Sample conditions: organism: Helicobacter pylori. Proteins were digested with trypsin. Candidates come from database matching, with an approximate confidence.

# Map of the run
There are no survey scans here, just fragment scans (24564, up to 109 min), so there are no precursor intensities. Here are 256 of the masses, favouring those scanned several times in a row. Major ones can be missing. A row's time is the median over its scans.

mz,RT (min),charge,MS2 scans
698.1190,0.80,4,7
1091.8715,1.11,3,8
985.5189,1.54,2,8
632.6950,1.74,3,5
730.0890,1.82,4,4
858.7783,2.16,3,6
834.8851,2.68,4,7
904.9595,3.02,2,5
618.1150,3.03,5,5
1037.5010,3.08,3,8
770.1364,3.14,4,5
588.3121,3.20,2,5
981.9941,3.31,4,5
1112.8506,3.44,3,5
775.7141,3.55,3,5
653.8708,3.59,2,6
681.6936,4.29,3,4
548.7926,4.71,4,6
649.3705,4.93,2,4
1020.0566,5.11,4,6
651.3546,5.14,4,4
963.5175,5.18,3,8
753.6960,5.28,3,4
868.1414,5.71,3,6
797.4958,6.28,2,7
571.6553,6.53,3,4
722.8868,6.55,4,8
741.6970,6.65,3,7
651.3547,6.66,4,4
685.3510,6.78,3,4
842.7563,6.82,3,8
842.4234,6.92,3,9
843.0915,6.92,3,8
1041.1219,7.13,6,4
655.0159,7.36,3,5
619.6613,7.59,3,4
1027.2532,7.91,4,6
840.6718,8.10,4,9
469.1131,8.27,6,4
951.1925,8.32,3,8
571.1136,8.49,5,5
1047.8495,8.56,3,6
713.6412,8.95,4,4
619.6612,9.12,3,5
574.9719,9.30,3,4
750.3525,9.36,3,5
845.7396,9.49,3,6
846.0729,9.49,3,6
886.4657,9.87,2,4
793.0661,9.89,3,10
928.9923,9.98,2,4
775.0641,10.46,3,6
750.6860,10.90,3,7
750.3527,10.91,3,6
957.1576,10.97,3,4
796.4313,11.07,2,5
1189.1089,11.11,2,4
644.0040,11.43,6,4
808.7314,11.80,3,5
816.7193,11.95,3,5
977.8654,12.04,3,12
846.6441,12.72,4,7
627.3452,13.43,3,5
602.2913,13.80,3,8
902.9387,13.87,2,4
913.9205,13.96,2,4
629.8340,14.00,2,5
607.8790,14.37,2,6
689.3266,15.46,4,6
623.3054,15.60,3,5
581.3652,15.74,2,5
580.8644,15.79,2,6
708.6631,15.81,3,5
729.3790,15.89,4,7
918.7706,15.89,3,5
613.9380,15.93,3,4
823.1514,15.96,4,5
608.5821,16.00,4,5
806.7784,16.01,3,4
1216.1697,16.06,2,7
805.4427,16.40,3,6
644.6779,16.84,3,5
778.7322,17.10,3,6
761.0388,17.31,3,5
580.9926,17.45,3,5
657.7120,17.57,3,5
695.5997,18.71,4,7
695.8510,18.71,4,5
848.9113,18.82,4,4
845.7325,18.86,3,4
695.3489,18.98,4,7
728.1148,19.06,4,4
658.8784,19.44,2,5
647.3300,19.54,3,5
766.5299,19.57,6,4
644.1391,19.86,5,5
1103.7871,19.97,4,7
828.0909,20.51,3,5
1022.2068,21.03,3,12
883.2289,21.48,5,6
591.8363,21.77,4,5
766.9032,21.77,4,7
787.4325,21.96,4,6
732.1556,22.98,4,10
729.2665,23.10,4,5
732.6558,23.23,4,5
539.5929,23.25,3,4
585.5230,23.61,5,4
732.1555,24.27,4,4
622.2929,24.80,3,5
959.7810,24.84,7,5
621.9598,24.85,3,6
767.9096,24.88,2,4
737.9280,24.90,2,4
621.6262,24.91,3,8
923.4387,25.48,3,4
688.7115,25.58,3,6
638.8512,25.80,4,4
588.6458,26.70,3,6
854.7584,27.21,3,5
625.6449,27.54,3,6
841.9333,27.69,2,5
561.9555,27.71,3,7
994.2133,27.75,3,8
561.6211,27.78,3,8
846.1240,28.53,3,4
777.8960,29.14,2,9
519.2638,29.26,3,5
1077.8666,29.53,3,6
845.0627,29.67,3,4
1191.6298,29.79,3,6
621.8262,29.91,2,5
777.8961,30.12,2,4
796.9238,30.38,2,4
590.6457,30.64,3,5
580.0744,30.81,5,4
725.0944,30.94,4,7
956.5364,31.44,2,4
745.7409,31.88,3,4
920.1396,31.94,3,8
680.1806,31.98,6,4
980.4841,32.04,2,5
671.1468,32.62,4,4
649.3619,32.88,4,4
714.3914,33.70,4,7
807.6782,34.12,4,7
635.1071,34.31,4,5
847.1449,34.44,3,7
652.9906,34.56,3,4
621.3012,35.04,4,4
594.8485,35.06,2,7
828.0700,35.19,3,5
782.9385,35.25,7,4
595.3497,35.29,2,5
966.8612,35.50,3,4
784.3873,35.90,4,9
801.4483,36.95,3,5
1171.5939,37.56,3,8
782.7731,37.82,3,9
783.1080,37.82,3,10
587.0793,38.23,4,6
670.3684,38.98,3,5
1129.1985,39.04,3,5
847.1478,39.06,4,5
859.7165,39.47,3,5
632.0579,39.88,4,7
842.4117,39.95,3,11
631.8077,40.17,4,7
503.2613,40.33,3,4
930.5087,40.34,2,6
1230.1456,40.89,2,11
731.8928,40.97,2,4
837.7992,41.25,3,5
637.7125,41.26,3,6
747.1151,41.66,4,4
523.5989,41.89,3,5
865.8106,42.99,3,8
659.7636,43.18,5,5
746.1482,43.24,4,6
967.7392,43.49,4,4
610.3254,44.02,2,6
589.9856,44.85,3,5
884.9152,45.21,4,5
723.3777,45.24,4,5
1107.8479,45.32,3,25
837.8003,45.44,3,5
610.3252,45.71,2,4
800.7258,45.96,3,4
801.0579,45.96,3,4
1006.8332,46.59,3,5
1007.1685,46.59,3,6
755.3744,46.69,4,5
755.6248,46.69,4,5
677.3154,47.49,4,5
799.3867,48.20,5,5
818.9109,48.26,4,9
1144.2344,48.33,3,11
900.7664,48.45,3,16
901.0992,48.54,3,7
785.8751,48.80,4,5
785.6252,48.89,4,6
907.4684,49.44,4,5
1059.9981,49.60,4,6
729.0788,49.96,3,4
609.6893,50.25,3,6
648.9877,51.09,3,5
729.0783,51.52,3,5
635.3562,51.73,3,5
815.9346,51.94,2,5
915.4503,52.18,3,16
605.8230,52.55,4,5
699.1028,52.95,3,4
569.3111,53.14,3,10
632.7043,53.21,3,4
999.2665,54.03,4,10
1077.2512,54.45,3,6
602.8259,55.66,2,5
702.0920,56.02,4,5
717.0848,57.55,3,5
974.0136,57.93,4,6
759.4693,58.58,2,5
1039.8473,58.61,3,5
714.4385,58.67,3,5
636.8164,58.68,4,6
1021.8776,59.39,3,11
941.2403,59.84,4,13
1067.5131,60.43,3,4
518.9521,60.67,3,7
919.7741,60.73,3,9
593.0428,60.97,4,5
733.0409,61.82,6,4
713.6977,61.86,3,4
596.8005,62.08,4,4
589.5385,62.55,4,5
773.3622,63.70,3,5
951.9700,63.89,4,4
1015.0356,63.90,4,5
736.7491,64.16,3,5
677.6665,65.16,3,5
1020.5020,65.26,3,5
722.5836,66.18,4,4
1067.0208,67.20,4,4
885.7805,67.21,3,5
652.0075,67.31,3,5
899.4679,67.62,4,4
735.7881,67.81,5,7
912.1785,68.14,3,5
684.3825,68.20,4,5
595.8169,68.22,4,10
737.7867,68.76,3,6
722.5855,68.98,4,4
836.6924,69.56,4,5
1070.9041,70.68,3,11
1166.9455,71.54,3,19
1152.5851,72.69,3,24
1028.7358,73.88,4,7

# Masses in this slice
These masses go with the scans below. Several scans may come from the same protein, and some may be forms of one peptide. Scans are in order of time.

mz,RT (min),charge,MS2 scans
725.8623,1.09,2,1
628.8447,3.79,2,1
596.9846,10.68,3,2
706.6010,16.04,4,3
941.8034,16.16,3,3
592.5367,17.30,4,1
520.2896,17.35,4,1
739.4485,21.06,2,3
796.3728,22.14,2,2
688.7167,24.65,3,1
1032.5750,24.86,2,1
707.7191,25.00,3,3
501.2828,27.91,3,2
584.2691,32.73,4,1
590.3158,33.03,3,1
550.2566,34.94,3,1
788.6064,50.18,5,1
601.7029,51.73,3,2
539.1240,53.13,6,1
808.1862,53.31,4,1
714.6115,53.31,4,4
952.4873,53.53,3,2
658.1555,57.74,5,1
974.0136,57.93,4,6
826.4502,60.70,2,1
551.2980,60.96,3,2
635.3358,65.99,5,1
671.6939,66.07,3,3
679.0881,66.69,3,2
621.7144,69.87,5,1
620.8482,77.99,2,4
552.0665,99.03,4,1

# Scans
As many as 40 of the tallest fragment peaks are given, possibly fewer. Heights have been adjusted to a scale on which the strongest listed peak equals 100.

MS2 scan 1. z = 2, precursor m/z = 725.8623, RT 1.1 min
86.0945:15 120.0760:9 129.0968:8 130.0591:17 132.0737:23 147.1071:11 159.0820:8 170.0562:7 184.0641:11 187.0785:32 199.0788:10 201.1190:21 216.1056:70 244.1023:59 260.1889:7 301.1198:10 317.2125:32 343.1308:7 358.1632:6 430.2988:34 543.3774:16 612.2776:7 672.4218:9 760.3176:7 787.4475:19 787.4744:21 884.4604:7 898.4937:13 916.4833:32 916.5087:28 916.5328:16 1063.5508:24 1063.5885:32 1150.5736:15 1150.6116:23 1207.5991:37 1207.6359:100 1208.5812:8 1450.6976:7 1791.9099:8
Interpretation: GWGSFEDELLGLK (confidence 99%)
What each peak is: {"86.09": "immonium L/I", "244.10": "b2", "260.19": "y2", "317.21": "y3", "430.30": "y4", "543.38": "y5", "672.42": "y6", "787.45": "y7", "898.49": "y8-H2O", "916.51": "y8", "1063.55": "y9", "1150.61": "y10", "1207.64": "y11", "1450.70": "p"}

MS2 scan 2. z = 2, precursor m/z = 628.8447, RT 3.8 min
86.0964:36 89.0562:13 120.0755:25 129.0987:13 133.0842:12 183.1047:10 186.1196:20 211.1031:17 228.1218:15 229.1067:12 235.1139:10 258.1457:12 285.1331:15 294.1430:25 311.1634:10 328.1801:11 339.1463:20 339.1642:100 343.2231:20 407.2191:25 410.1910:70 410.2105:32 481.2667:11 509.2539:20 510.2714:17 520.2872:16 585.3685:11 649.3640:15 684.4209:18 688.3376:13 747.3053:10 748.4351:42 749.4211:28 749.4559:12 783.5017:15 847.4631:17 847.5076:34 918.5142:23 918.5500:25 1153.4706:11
Interpretation: (pyro)-QVQAVVEILM(ox)K (confidence 98%)
What each peak is: {"86.10": "immonium L/I", "294.14": "y2", "339.16": "b3", "410.21": "b4", "585.37": "y5-CH4SO", "649.36": "y5", "748.44": "y6", "783.50": "y7-CH4SO", "847.51": "y7", "918.55": "y8"}

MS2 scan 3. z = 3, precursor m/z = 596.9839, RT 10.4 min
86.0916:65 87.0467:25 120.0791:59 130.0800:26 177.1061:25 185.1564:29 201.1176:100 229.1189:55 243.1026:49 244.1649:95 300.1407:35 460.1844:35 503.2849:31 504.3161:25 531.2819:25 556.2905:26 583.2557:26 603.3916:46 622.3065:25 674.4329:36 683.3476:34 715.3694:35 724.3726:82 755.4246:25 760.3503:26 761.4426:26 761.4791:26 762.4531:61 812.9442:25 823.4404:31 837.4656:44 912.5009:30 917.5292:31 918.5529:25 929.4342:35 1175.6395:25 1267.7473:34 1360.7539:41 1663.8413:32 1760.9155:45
Interpretation: none found

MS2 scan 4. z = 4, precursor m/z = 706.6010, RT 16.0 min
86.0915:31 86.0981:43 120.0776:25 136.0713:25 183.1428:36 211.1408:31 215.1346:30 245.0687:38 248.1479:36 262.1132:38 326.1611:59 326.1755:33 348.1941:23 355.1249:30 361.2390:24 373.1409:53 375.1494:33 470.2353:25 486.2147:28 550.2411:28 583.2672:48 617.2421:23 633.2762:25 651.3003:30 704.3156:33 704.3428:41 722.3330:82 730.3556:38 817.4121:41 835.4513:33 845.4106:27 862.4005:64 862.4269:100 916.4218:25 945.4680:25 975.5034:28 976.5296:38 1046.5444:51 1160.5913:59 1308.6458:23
Interpretation: TASDIYALVPIDEQFNAIEQDEITK (confidence 90%)
What each peak is: {"86.10": "immonium L/I", "348.19": "internal IYA", "361.24": "y3", "375.15": "b4", "633.28": "b6-H2O", "651.30": "b6", "704.32": "b7-H2O", "722.33": "b7", "817.41": "b8-H2O", "862.43": "y7", "945.47": "y16^2+", "975.50": "y8", "1046.54": "y9", "1160.59": "y10"}

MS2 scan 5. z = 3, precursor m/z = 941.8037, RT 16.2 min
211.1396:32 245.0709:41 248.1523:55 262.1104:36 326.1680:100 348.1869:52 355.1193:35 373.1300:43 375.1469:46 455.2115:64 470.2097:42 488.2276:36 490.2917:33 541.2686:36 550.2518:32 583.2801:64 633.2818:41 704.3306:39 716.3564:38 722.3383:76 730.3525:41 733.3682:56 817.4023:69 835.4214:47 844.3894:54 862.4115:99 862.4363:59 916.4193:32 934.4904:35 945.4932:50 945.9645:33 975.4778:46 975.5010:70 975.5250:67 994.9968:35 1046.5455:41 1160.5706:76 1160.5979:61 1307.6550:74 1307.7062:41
The same neutral mass as scan 4, at another charge and at about the same time. Recurring here: that scan's b4, b7, y7, y8, y9 and y10.
Interpretation: TASDIYALVPIDEQFNAIEQDEITK (confidence 99%)
What each peak is: {"375.15": "b4", "455.21": "internal PIDE", "488.23": "b5", "490.29": "y4", "633.28": "b6-H2O", "704.33": "b7-H2O", "716.36": "y6-NH3", "722.34": "b7", "733.37": "y6", "817.40": "b8-H2O", "835.42": "b8", "844.39": "y7-H2O", "862.41": "y7", "934.49": "b9", "975.50": "y8", "995.00": "y17^2+", "1046.55": "y9", "1160.57": "y10", "1307.66": "y11"}

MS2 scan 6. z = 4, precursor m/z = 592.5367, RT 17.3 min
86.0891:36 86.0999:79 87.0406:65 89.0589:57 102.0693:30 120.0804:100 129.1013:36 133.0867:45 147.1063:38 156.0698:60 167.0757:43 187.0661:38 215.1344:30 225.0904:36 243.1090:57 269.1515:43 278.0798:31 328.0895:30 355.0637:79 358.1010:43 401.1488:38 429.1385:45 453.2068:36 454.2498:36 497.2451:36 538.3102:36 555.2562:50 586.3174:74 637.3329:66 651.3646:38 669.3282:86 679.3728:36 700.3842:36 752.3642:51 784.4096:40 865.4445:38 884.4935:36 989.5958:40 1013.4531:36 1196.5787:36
Interpretation: EMDALDSHLLAFLNQNTNAIH (confidence 60%)
What each peak is: {"120.08": "immonium F", "358.10": "b3-H2O", "429.14": "b4-H2O", "454.25": "y4", "669.33": "y6", "1196.58": "b11"}

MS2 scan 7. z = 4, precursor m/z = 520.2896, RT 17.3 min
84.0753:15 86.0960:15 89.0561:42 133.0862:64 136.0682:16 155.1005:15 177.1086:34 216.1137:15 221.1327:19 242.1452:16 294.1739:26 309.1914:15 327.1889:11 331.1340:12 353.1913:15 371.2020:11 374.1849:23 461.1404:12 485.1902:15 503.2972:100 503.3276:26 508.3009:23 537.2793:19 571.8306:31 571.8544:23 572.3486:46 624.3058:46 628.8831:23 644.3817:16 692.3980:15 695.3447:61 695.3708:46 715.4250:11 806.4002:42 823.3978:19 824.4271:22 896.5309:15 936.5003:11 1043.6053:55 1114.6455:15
Interpretation: KAEGLIRQFVLQASGWFK (confidence 90%)
What each peak is: {"86.10": "immonium L/I", "294.17": "y2", "537.28": "y4", "571.83": "b10^2+", "624.31": "y5", "692.40": "b12^2+", "695.34": "y6", "823.40": "y7", "896.53": "b8", "936.50": "y8", "1043.61": "b9"}

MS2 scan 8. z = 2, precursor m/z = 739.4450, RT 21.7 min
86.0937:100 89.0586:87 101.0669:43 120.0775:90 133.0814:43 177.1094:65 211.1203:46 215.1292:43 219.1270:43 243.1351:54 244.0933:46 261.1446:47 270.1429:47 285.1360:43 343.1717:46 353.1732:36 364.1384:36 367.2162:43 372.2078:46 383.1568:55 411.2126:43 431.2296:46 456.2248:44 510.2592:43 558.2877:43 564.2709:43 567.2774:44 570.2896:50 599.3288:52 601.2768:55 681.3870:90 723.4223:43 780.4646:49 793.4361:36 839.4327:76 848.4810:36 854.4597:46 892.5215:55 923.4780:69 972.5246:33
Interpretation: no reliable match

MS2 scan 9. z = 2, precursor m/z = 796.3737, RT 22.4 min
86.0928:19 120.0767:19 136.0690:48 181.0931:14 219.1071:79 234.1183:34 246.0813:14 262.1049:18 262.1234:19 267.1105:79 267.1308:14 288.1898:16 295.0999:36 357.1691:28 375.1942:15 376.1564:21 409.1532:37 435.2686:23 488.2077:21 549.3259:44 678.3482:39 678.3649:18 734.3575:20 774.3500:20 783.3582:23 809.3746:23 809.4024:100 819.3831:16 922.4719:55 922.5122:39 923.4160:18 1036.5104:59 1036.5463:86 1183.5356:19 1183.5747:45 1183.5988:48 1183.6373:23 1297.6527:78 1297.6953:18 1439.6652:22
Interpretation: YMNFNLMENFRL (confidence 99%)
What each peak is: {"409.15": "b3", "435.27": "y3", "678.36": "y5", "783.36": "b6", "809.40": "y6", "922.47": "y7", "1036.51": "y8", "1183.60": "y9", "1297.65": "y10"}

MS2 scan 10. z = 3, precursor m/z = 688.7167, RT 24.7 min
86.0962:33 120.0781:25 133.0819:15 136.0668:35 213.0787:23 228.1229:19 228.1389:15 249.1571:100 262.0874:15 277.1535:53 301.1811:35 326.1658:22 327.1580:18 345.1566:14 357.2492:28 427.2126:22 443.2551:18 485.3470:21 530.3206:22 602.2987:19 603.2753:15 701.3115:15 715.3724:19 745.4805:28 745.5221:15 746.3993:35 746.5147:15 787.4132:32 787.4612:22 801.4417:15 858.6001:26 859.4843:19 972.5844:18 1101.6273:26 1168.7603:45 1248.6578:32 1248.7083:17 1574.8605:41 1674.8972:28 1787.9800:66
Interpretation: YILTPDIFEILSETKPGK (confidence 99%)
What each peak is: {"86.10": "immonium L/I", "120.08": "immonium F", "249.16": "a2", "277.15": "b2", "301.18": "y3", "530.32": "y5", "746.40": "y7", "787.41": "y14^2+", "859.48": "y8", "972.58": "y9", "1101.63": "y10", "1248.71": "y11", "1674.90": "y15", "1787.98": "y16"}

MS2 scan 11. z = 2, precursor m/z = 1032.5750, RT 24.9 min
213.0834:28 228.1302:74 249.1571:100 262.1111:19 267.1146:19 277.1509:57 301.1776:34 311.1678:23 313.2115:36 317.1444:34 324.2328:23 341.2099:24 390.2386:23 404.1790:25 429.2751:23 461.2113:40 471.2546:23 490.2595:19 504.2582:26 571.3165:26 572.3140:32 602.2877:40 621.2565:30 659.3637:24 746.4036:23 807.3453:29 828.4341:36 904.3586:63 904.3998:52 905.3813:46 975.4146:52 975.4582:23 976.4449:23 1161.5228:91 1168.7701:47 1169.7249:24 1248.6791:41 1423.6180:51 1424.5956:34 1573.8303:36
Interpretation: YILTPDIFEILSETKPGK (confidence 90%)
What each peak is: {"249.16": "a2", "277.15": "b2", "390.24": "b3", "429.28": "y4", "659.36": "y6", "746.40": "y7", "1248.68": "y11", "1573.83": "y14"}

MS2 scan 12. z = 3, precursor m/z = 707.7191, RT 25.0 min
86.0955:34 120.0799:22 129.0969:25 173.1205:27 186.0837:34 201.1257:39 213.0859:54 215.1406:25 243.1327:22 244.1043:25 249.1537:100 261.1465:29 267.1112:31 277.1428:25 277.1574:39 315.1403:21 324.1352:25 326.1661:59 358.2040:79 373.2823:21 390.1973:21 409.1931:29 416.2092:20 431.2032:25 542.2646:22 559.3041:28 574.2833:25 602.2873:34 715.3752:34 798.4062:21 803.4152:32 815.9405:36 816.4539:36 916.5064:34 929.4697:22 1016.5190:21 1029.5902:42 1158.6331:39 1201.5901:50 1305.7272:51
Interpretation: YILTPDIFEILSETKPGK(cam) (confidence 25%)
What each peak is: {"86.10": "immonium L/I", "120.08": "immonium F", "277.16": "b2", "358.20": "y3", "803.42": "y7", "815.94": "y14^2+", "816.45": "b7", "916.51": "y8", "1029.59": "y9", "1158.63": "y10", "1305.73": "y11"}

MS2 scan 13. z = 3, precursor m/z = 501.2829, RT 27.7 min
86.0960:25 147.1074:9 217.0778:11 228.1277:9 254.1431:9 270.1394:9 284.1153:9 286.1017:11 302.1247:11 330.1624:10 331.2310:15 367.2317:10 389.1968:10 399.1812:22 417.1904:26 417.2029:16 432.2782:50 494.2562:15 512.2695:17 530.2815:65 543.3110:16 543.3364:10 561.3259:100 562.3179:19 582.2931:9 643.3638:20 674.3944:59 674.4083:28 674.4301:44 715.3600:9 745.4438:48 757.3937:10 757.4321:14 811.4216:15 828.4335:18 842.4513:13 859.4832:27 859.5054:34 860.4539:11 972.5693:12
Interpretation: LSSEILNALETALK (confidence 99%)
What each peak is: {"86.10": "immonium L/I", "330.16": "internal SEI", "331.23": "y3", "399.18": "b4-H2O", "417.20": "b4", "432.28": "y4", "512.27": "b5-H2O", "530.28": "b5", "543.31": "y5-H2O", "543.34": "y10^2+", "561.33": "y5", "643.36": "b6", "674.41": "y6", "745.44": "y7", "811.42": "b8-NH3", "828.43": "b8", "842.45": "y8-NH3", "859.48": "y8", "972.57": "y9"}

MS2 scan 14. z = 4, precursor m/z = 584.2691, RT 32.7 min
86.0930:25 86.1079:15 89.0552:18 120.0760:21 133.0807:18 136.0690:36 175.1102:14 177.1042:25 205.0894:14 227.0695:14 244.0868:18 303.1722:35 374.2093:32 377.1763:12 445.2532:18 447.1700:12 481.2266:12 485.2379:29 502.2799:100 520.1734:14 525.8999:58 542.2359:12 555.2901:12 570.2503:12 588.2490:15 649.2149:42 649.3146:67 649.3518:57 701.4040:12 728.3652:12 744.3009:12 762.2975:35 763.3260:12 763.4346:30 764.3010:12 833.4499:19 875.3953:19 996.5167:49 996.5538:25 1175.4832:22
Interpretation: M(ox)DEQELINEGYYAIFGAAGAR (confidence 99%)
What each peak is: {"303.17": "y3", "374.21": "y4", "445.25": "y5", "485.24": "y6-NH3", "502.28": "y6", "520.17": "b4", "649.21": "b5", "649.35": "y7", "744.30": "b6-H2O", "762.30": "b6", "833.45": "y9", "875.40": "b7", "996.52": "y10", "1175.48": "b10"}

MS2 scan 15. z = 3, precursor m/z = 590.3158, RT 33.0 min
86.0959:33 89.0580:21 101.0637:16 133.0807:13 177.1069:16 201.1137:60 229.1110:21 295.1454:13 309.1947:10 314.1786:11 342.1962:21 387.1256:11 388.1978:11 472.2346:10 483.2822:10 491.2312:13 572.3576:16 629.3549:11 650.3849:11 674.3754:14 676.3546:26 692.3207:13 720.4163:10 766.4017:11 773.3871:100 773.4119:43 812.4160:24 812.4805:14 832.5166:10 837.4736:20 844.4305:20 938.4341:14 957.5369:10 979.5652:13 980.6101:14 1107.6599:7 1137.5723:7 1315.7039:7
Interpretation: DLLLDIEIAPC(cam)EIVR (confidence 90%)
What each peak is: {"86.10": "immonium L/I", "342.20": "b3", "676.35": "y5", "773.39": "y6", "844.43": "y7", "957.54": "y8"}

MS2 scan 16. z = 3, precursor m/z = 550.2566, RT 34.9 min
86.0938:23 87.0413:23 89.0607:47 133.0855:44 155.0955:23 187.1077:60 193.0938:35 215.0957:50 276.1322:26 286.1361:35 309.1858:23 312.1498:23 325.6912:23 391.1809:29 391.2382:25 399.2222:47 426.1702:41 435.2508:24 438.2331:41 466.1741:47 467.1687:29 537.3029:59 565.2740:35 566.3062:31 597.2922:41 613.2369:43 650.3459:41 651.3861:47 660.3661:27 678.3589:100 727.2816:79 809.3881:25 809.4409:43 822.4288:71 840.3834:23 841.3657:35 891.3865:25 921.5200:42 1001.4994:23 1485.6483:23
Interpretation: (cam)-YMNFNLMENFRL (confidence 40%)
What each peak is: {"86.09": "immonium L/I", "193.09": "a1", "466.17": "b3", "613.24": "b4", "678.36": "y5", "727.28": "b5", "809.39": "y6", "840.38": "b6"}

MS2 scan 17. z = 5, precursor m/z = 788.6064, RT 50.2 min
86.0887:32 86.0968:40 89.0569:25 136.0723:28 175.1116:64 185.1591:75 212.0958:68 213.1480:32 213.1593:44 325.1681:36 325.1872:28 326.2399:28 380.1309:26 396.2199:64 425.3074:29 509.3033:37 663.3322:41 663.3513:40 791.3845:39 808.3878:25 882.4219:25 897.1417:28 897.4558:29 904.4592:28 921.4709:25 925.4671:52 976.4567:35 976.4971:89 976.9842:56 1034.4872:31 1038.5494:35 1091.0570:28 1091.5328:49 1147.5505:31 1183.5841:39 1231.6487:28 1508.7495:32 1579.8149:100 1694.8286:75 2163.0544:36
Interpretation: LVIVSFTDYVLPNLALNDGSLDANYFQHRPYLDR (confidence 90%)
What each peak is: {"86.10": "immonium L/I", "213.16": "b2", "325.19": "internal LPN", "326.24": "b3", "425.31": "b4", "663.35": "y5", "904.46": "y14^2+", "976.46": "y16^2+", "1038.55": "b9", "1147.55": "y19^2+", "1231.65": "y9", "1508.75": "y11", "1694.83": "y13"}

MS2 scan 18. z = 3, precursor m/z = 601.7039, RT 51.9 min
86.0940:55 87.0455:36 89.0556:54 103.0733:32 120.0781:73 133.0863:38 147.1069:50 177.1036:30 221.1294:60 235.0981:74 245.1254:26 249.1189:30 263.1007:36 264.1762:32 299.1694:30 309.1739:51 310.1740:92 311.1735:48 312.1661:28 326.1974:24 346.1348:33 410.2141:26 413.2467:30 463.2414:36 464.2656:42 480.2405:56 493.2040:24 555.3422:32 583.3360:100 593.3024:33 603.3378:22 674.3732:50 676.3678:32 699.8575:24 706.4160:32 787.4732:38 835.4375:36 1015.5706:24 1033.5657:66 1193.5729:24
Interpretation: no peptide assigned

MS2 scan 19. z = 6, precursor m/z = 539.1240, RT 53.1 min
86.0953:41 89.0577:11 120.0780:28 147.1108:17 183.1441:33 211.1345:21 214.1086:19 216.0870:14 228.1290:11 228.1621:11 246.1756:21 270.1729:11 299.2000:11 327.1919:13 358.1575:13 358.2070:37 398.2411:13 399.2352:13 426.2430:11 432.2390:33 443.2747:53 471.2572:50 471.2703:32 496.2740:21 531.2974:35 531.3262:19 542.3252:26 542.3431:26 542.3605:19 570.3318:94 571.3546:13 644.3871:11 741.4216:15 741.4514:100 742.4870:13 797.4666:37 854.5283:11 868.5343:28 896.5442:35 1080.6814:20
Interpretation: RSGGIVIGGVIAPIFFATC(cam)EDSGALPIVADVK (confidence 90%)
What each peak is: {"86.10": "immonium L/I", "120.08": "immonium F", "147.11": "y1", "399.24": "b9^2+", "432.24": "y4", "471.27": "b5", "496.27": "internal PIVAD", "542.34": "a6", "570.33": "b6", "644.39": "y6", "741.45": "y7", "797.47": "b9", "854.53": "y8", "868.53": "a10", "896.54": "b10"}

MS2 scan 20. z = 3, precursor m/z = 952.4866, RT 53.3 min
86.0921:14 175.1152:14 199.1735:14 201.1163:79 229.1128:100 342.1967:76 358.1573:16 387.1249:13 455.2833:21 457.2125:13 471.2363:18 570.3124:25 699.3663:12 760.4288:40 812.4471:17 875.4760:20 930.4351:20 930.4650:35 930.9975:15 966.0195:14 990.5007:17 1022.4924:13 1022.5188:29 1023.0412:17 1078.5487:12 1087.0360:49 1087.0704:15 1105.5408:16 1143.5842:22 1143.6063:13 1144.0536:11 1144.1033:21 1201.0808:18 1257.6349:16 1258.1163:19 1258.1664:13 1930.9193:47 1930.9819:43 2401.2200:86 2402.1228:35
Interpretation: DLLLDIEIAPC(cam)EIVRDDDNLALSSR (confidence 90%)
What each peak is: {"342.20": "b3", "455.28": "b4", "570.31": "b5", "760.43": "y7", "812.45": "b7", "930.44": "y16^2+", "990.50": "y9", "1022.52": "y18^2+", "1087.04": "y19^2+", "1105.54": "b19^2+", "1143.58": "y20^2+", "1201.08": "y21^2+", "1257.63": "y22^2+", "1930.92": "y17"}

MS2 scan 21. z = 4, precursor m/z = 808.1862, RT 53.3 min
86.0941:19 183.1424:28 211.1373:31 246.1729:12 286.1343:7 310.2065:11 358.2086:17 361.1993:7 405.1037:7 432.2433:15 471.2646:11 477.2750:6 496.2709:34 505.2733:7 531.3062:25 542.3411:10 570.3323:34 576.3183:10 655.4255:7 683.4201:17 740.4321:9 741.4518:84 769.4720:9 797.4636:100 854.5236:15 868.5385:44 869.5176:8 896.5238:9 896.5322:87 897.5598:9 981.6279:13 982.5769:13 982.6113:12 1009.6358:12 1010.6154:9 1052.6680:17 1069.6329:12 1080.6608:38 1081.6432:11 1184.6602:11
Same neutral mass as scan 19, at another charge and at about the same time. The peaks in common include that scan's b5, b6, b9, b10, y4, y7 and y8.
Interpretation: RSGGIVIGGVIAPIFFATC(cam)EDSGALPIVADVK (confidence 90%)
What each peak is: {"86.09": "immonium L/I", "405.10": "internal C(cam)ED", "432.24": "y4", "471.26": "b5", "531.31": "y5", "542.34": "a6", "570.33": "b6", "576.32": "internal PIFFA", "655.43": "a7", "683.42": "b7", "740.43": "b8", "741.45": "y7", "797.46": "b9", "854.52": "y8", "868.54": "a10", "896.53": "b10", "982.58": "y10", "1069.63": "y11", "1080.66": "b12", "1184.66": "y12"}

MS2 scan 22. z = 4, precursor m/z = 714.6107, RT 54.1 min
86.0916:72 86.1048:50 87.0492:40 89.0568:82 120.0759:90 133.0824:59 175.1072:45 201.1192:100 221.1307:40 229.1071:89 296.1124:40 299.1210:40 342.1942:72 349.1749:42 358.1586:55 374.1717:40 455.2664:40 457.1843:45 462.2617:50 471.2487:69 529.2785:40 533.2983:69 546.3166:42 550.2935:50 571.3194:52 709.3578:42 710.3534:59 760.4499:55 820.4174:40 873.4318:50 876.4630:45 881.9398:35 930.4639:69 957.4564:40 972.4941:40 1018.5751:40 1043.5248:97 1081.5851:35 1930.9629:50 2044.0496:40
Interpretation: DLLLDIEIAPC(cam)EIVRDDDNLALSSR (confidence 90%)
What each peak is: {"471.25": "internal LDIE", "760.45": "y7", "873.43": "y15-NH3^2+", "876.46": "y23^3+", "881.94": "y15^2+", "930.46": "y16^2+", "957.46": "y17-NH3^2+", "972.49": "y9-H2O", "1930.96": "y17", "2044.05": "y18"}

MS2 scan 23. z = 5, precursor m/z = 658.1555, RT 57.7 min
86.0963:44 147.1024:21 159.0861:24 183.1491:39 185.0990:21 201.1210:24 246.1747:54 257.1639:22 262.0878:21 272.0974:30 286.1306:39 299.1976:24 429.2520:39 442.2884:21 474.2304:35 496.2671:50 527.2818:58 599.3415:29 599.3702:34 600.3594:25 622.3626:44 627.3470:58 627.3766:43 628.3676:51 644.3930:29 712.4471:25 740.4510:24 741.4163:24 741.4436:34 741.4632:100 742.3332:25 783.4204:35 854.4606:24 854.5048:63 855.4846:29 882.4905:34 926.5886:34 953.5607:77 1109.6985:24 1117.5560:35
Interpretation: (cam)-RSGGIVIGGVIAPIFFATC(cam)EDSGALPIVADVK (confidence 30%)
What each peak is: {"86.10": "immonium L/I", "246.17": "y2", "627.35": "b6", "627.38": "y6-NH3", "644.39": "y6", "740.45": "b7", "741.44": "y7", "953.56": "b10"}

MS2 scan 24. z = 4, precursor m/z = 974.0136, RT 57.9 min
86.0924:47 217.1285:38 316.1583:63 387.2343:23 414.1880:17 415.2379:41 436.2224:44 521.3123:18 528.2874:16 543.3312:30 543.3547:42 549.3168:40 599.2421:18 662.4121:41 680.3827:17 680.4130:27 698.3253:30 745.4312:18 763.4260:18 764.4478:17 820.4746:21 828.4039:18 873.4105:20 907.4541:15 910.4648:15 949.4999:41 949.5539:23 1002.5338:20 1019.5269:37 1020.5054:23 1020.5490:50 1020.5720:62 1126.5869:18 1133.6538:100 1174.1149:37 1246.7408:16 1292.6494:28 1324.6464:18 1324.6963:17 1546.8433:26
Interpretation: GLGHAILTGEALIGNEPFAVILADDLC(cam)ISHDHPSVLK (confidence 90%)
What each peak is: {"415.24": "internal PFAV", "436.22": "b5", "543.35": "y5", "549.32": "b6", "662.41": "b7", "680.41": "y6", "745.43": "b8-H2O", "820.47": "b9", "910.46": "y16^2+", "949.50": "b10", "1002.53": "b11-H2O", "1019.53": "y9", "1020.55": "b11", "1133.65": "b12", "1174.11": "y21^2+", "1246.74": "b13", "1292.65": "y11", "1546.84": "b16"}

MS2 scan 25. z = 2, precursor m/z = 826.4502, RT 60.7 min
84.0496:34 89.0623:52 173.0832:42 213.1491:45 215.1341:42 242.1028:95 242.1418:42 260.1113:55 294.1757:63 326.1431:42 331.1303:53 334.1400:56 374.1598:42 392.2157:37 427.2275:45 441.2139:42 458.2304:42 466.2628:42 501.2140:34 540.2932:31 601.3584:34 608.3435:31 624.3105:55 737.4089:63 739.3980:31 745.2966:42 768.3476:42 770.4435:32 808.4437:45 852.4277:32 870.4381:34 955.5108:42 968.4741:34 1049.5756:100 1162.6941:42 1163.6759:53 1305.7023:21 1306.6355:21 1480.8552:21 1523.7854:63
Interpretation: TASMVLQLALGAMAFK (confidence 90%)
What each peak is: {"294.18": "y2", "624.31": "y6", "737.41": "y7", "808.44": "y8", "1049.58": "y10"}

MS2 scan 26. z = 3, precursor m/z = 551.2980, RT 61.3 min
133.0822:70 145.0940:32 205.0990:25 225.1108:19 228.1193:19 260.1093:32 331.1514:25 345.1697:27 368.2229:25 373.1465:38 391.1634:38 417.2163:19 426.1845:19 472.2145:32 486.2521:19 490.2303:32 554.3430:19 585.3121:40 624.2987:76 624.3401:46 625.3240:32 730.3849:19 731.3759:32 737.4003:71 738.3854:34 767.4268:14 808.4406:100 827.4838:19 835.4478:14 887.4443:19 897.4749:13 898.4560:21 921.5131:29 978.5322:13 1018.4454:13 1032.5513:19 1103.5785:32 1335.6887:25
Interpretation: TASMVLQLALGAMAFK (confidence 90%)
What each peak is: {"391.16": "b4", "472.21": "b5-H2O", "490.23": "b5", "585.31": "b6-H2O", "731.38": "b7", "737.40": "y7", "808.44": "y8", "897.47": "b9-H2O", "898.46": "b9-NH3", "921.51": "y9", "1032.55": "y10-NH3"}

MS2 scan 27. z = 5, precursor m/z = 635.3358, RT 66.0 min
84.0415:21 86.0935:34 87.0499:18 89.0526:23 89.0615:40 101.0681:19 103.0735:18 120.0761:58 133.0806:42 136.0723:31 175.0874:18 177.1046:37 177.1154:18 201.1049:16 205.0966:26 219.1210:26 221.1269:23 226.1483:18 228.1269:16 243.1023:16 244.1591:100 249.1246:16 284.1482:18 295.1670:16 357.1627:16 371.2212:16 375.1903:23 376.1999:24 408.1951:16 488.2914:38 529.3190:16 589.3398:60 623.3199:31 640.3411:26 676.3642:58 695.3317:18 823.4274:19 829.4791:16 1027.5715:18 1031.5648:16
Interpretation: INQNLFLQGLRDKYNALYGQFSTLMPK (confidence 60%)
What each peak is: {"86.09": "immonium L/I", "136.07": "immonium Y", "244.16": "y2", "295.17": "y5^2+", "488.29": "y4", "589.34": "y5", "676.36": "y6", "823.43": "y7"}

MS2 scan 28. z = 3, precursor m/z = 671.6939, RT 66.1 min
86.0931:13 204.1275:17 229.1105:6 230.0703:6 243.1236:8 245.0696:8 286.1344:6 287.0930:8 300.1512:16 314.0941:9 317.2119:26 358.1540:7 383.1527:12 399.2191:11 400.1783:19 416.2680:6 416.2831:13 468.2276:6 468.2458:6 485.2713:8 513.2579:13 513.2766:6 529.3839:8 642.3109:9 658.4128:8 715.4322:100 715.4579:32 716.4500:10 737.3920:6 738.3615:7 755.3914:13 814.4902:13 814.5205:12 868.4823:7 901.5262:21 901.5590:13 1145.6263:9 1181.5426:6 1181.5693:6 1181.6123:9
Interpretation: INDGILELDESVGELVLGK (confidence 99%)
What each peak is: {"86.09": "immonium L/I", "300.15": "internal GEL", "317.21": "y3", "383.15": "b4-NH3", "399.22": "internal DGIL", "400.18": "b4", "416.28": "y4", "485.27": "a5", "513.26": "b5", "658.41": "y6", "715.43": "y7", "737.39": "b7-H2O", "738.36": "b7-NH3", "755.39": "b7", "814.49": "y8", "868.48": "b8", "901.53": "y9", "1145.63": "y11", "1181.57": "b11-H2O"}

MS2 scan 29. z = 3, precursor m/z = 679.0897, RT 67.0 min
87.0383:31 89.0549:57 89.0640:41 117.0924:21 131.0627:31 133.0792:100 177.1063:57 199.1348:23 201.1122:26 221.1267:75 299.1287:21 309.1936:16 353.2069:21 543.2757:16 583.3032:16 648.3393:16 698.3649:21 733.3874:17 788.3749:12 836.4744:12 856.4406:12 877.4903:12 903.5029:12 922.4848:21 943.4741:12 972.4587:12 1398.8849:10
Interpretation: no peptide assigned

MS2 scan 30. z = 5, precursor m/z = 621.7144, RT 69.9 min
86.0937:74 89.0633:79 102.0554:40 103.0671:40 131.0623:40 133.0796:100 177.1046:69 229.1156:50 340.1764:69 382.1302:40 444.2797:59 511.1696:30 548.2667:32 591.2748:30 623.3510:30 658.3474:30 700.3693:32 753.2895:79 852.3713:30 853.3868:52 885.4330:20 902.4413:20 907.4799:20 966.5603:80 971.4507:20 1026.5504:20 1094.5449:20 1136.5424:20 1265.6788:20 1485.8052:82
Interpretation: EHDELEVIDTPLEVDLEIAHLAYIEAK (confidence 60%)
What each peak is: {"86.09": "immonium L/I", "102.06": "a1", "382.13": "b3", "511.17": "b4", "591.27": "b10^2+", "623.35": "y5", "852.37": "b7", "1485.81": "y13"}

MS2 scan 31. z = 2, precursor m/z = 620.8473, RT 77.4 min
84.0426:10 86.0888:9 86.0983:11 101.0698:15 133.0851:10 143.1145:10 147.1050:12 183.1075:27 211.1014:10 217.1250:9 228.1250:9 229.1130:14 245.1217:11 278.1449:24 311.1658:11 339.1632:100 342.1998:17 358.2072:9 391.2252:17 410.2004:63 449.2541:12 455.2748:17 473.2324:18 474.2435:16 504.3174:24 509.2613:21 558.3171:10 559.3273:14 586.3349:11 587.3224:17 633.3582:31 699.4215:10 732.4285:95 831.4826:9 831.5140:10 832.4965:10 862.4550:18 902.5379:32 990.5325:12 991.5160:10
Compared with scan 2, the neutral mass is about 15.99 Da lighter. Recurring here: scan 2's b3 and b4. Shifted by that mass: scan 2's y5 to 633.36, y6 to 732.43, y8 to 902.54.
Interpretation: (pyro)-QVQAVVEILMK (confidence 99%)
What each peak is: {"84.04": "a1", "101.07": "immonium Q", "311.17": "a3", "339.16": "b3", "342.20": "internal VEI", "358.21": "y6-NH3^2+", "410.20": "b4", "504.32": "y4", "509.26": "b5", "633.36": "y5", "732.43": "y6", "902.54": "y8"}

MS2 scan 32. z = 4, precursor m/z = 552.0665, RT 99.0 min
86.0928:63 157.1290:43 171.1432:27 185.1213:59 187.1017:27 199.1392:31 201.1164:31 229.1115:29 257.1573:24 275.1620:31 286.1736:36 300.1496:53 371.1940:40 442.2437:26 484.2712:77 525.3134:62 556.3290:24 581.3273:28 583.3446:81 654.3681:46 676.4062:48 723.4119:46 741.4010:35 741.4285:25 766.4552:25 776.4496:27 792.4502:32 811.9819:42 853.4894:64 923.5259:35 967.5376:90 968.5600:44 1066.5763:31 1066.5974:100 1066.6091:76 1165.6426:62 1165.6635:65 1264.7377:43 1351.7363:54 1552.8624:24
Interpretation: ALADLVASISVVVNSQIHIQK (confidence 99%)
What each peak is: {"286.17": "internal SVV", "371.19": "b4", "484.27": "b5", "525.31": "y4", "583.34": "b6", "723.41": "b8-H2O", "741.40": "b8", "766.46": "y6", "776.45": "y14^2+", "853.49": "y7", "923.53": "b10-H2O", "967.54": "y8", "1066.60": "y9", "1165.66": "y10", "1264.74": "y11"}

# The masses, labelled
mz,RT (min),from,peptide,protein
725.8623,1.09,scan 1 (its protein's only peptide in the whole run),GWGSFEDELLGLK,PH domain-containing protein (A0A7G1HM74) (rests on one peptide)
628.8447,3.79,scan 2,(pyro)-QVQAVVEILM(ox)K,a variant or close relative of acnB
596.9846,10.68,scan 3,unlabelled,-
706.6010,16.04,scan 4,TASDIYALVPIDEQFNAIEQDEITK,RNA polymerase sigma factor FliA (A0AB37V152)
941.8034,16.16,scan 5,TASDIYALVPIDEQFNAIEQDEITK,RNA polymerase sigma factor FliA (A0AB37V152)
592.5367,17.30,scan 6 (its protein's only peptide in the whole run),EMDALDSHLLAFLNQNTNAIH (uncertain),"Uncharacterized protein (A0ABD7CBE4), if the peptide is right (rests on one peptide)"
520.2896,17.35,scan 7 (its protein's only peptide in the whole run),KAEGLIRQFVLQASGWFK,rbfA (rests on one peptide)
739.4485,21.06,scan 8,unlabelled,-
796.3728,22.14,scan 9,YMNFNLMENFRL,acnB
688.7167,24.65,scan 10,YILTPDIFEILSETKPGK,galU
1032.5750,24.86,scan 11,YILTPDIFEILSETKPGK,galU
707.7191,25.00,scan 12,YILTPDIFEILSETKPGK(cam) (only a guess),"galU, if the peptide is right"
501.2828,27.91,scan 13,LSSEILNALETALK,hydD
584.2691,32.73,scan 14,M(ox)DEQELINEGYYAIFGAAGAR,acnB
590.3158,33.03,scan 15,DLLLDIEIAPC(cam)EIVR,panC
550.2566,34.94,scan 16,(cam)-YMNFNLMENFRL (only a guess),"acnB, if the peptide is right"
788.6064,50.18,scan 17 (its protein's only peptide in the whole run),LVIVSFTDYVLPNLALNDGSLDANYFQHRPYLDR,Lipoprotein (A0ABD7CEP2) (rests on one peptide)
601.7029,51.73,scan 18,unlabelled,-
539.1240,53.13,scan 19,RSGGIVIGGVIAPIFFATC(cam)EDSGALPIVADVK,acnB
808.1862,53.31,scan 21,RSGGIVIGGVIAPIFFATC(cam)EDSGALPIVADVK,acnB
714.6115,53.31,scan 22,DLLLDIEIAPC(cam)EIVRDDDNLALSSR,a variant or close relative of panC
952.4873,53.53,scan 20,DLLLDIEIAPC(cam)EIVRDDDNLALSSR,a variant or close relative of panC
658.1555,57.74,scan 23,(cam)-RSGGIVIGGVIAPIFFATC(cam)EDSGALPIVADVK (only a guess),"acnB, if the peptide is right"
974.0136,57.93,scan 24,GLGHAILTGEALIGNEPFAVILADDLC(cam)ISHDHPSVLK,galU
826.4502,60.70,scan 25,TASMVLQLALGAMAFK,rfaD
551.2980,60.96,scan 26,TASMVLQLALGAMAFK,rfaD
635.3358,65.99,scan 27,INQNLFLQGLRDKYNALYGQFSTLMPK (uncertain),"LPP20 family lipoprotein (A0A438QEL2), if the peptide is right"
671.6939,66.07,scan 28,INDGILELDESVGELVLGK,pheT
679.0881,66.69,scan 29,unlabelled,-
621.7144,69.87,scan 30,EHDELEVIDTPLEVDLEIAHLAYIEAK (uncertain),"a variant or close relative of HP_0396, if the peptide is right"
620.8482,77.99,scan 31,(pyro)-QVQAVVEILMK,a variant or close relative of acnB
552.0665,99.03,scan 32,ALADLVASISVVVNSQIHIQK,LPP20 family lipoprotein (A0A438QEL2)

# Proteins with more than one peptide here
- Scans 2, 9, 14, 19, 21 and 31: 4 peptides of Aconitate hydratase B (acnB, P56418) or of its close relatives. Scans 16 and 23 may belong here too.
- Scans 10, 11 and 24: 2 peptides of UTP--glucose-1-phosphate uridylyltransferase (galU, A0A0K9MLR4). These scans cover residues 107-143 and 207-224 of its 273 residues. Scan 12 may belong here too.
- Scans 15, 20 and 22: 2 peptides of Pantothenate synthetase (panC, A0AAW9KR35) or of its close relatives.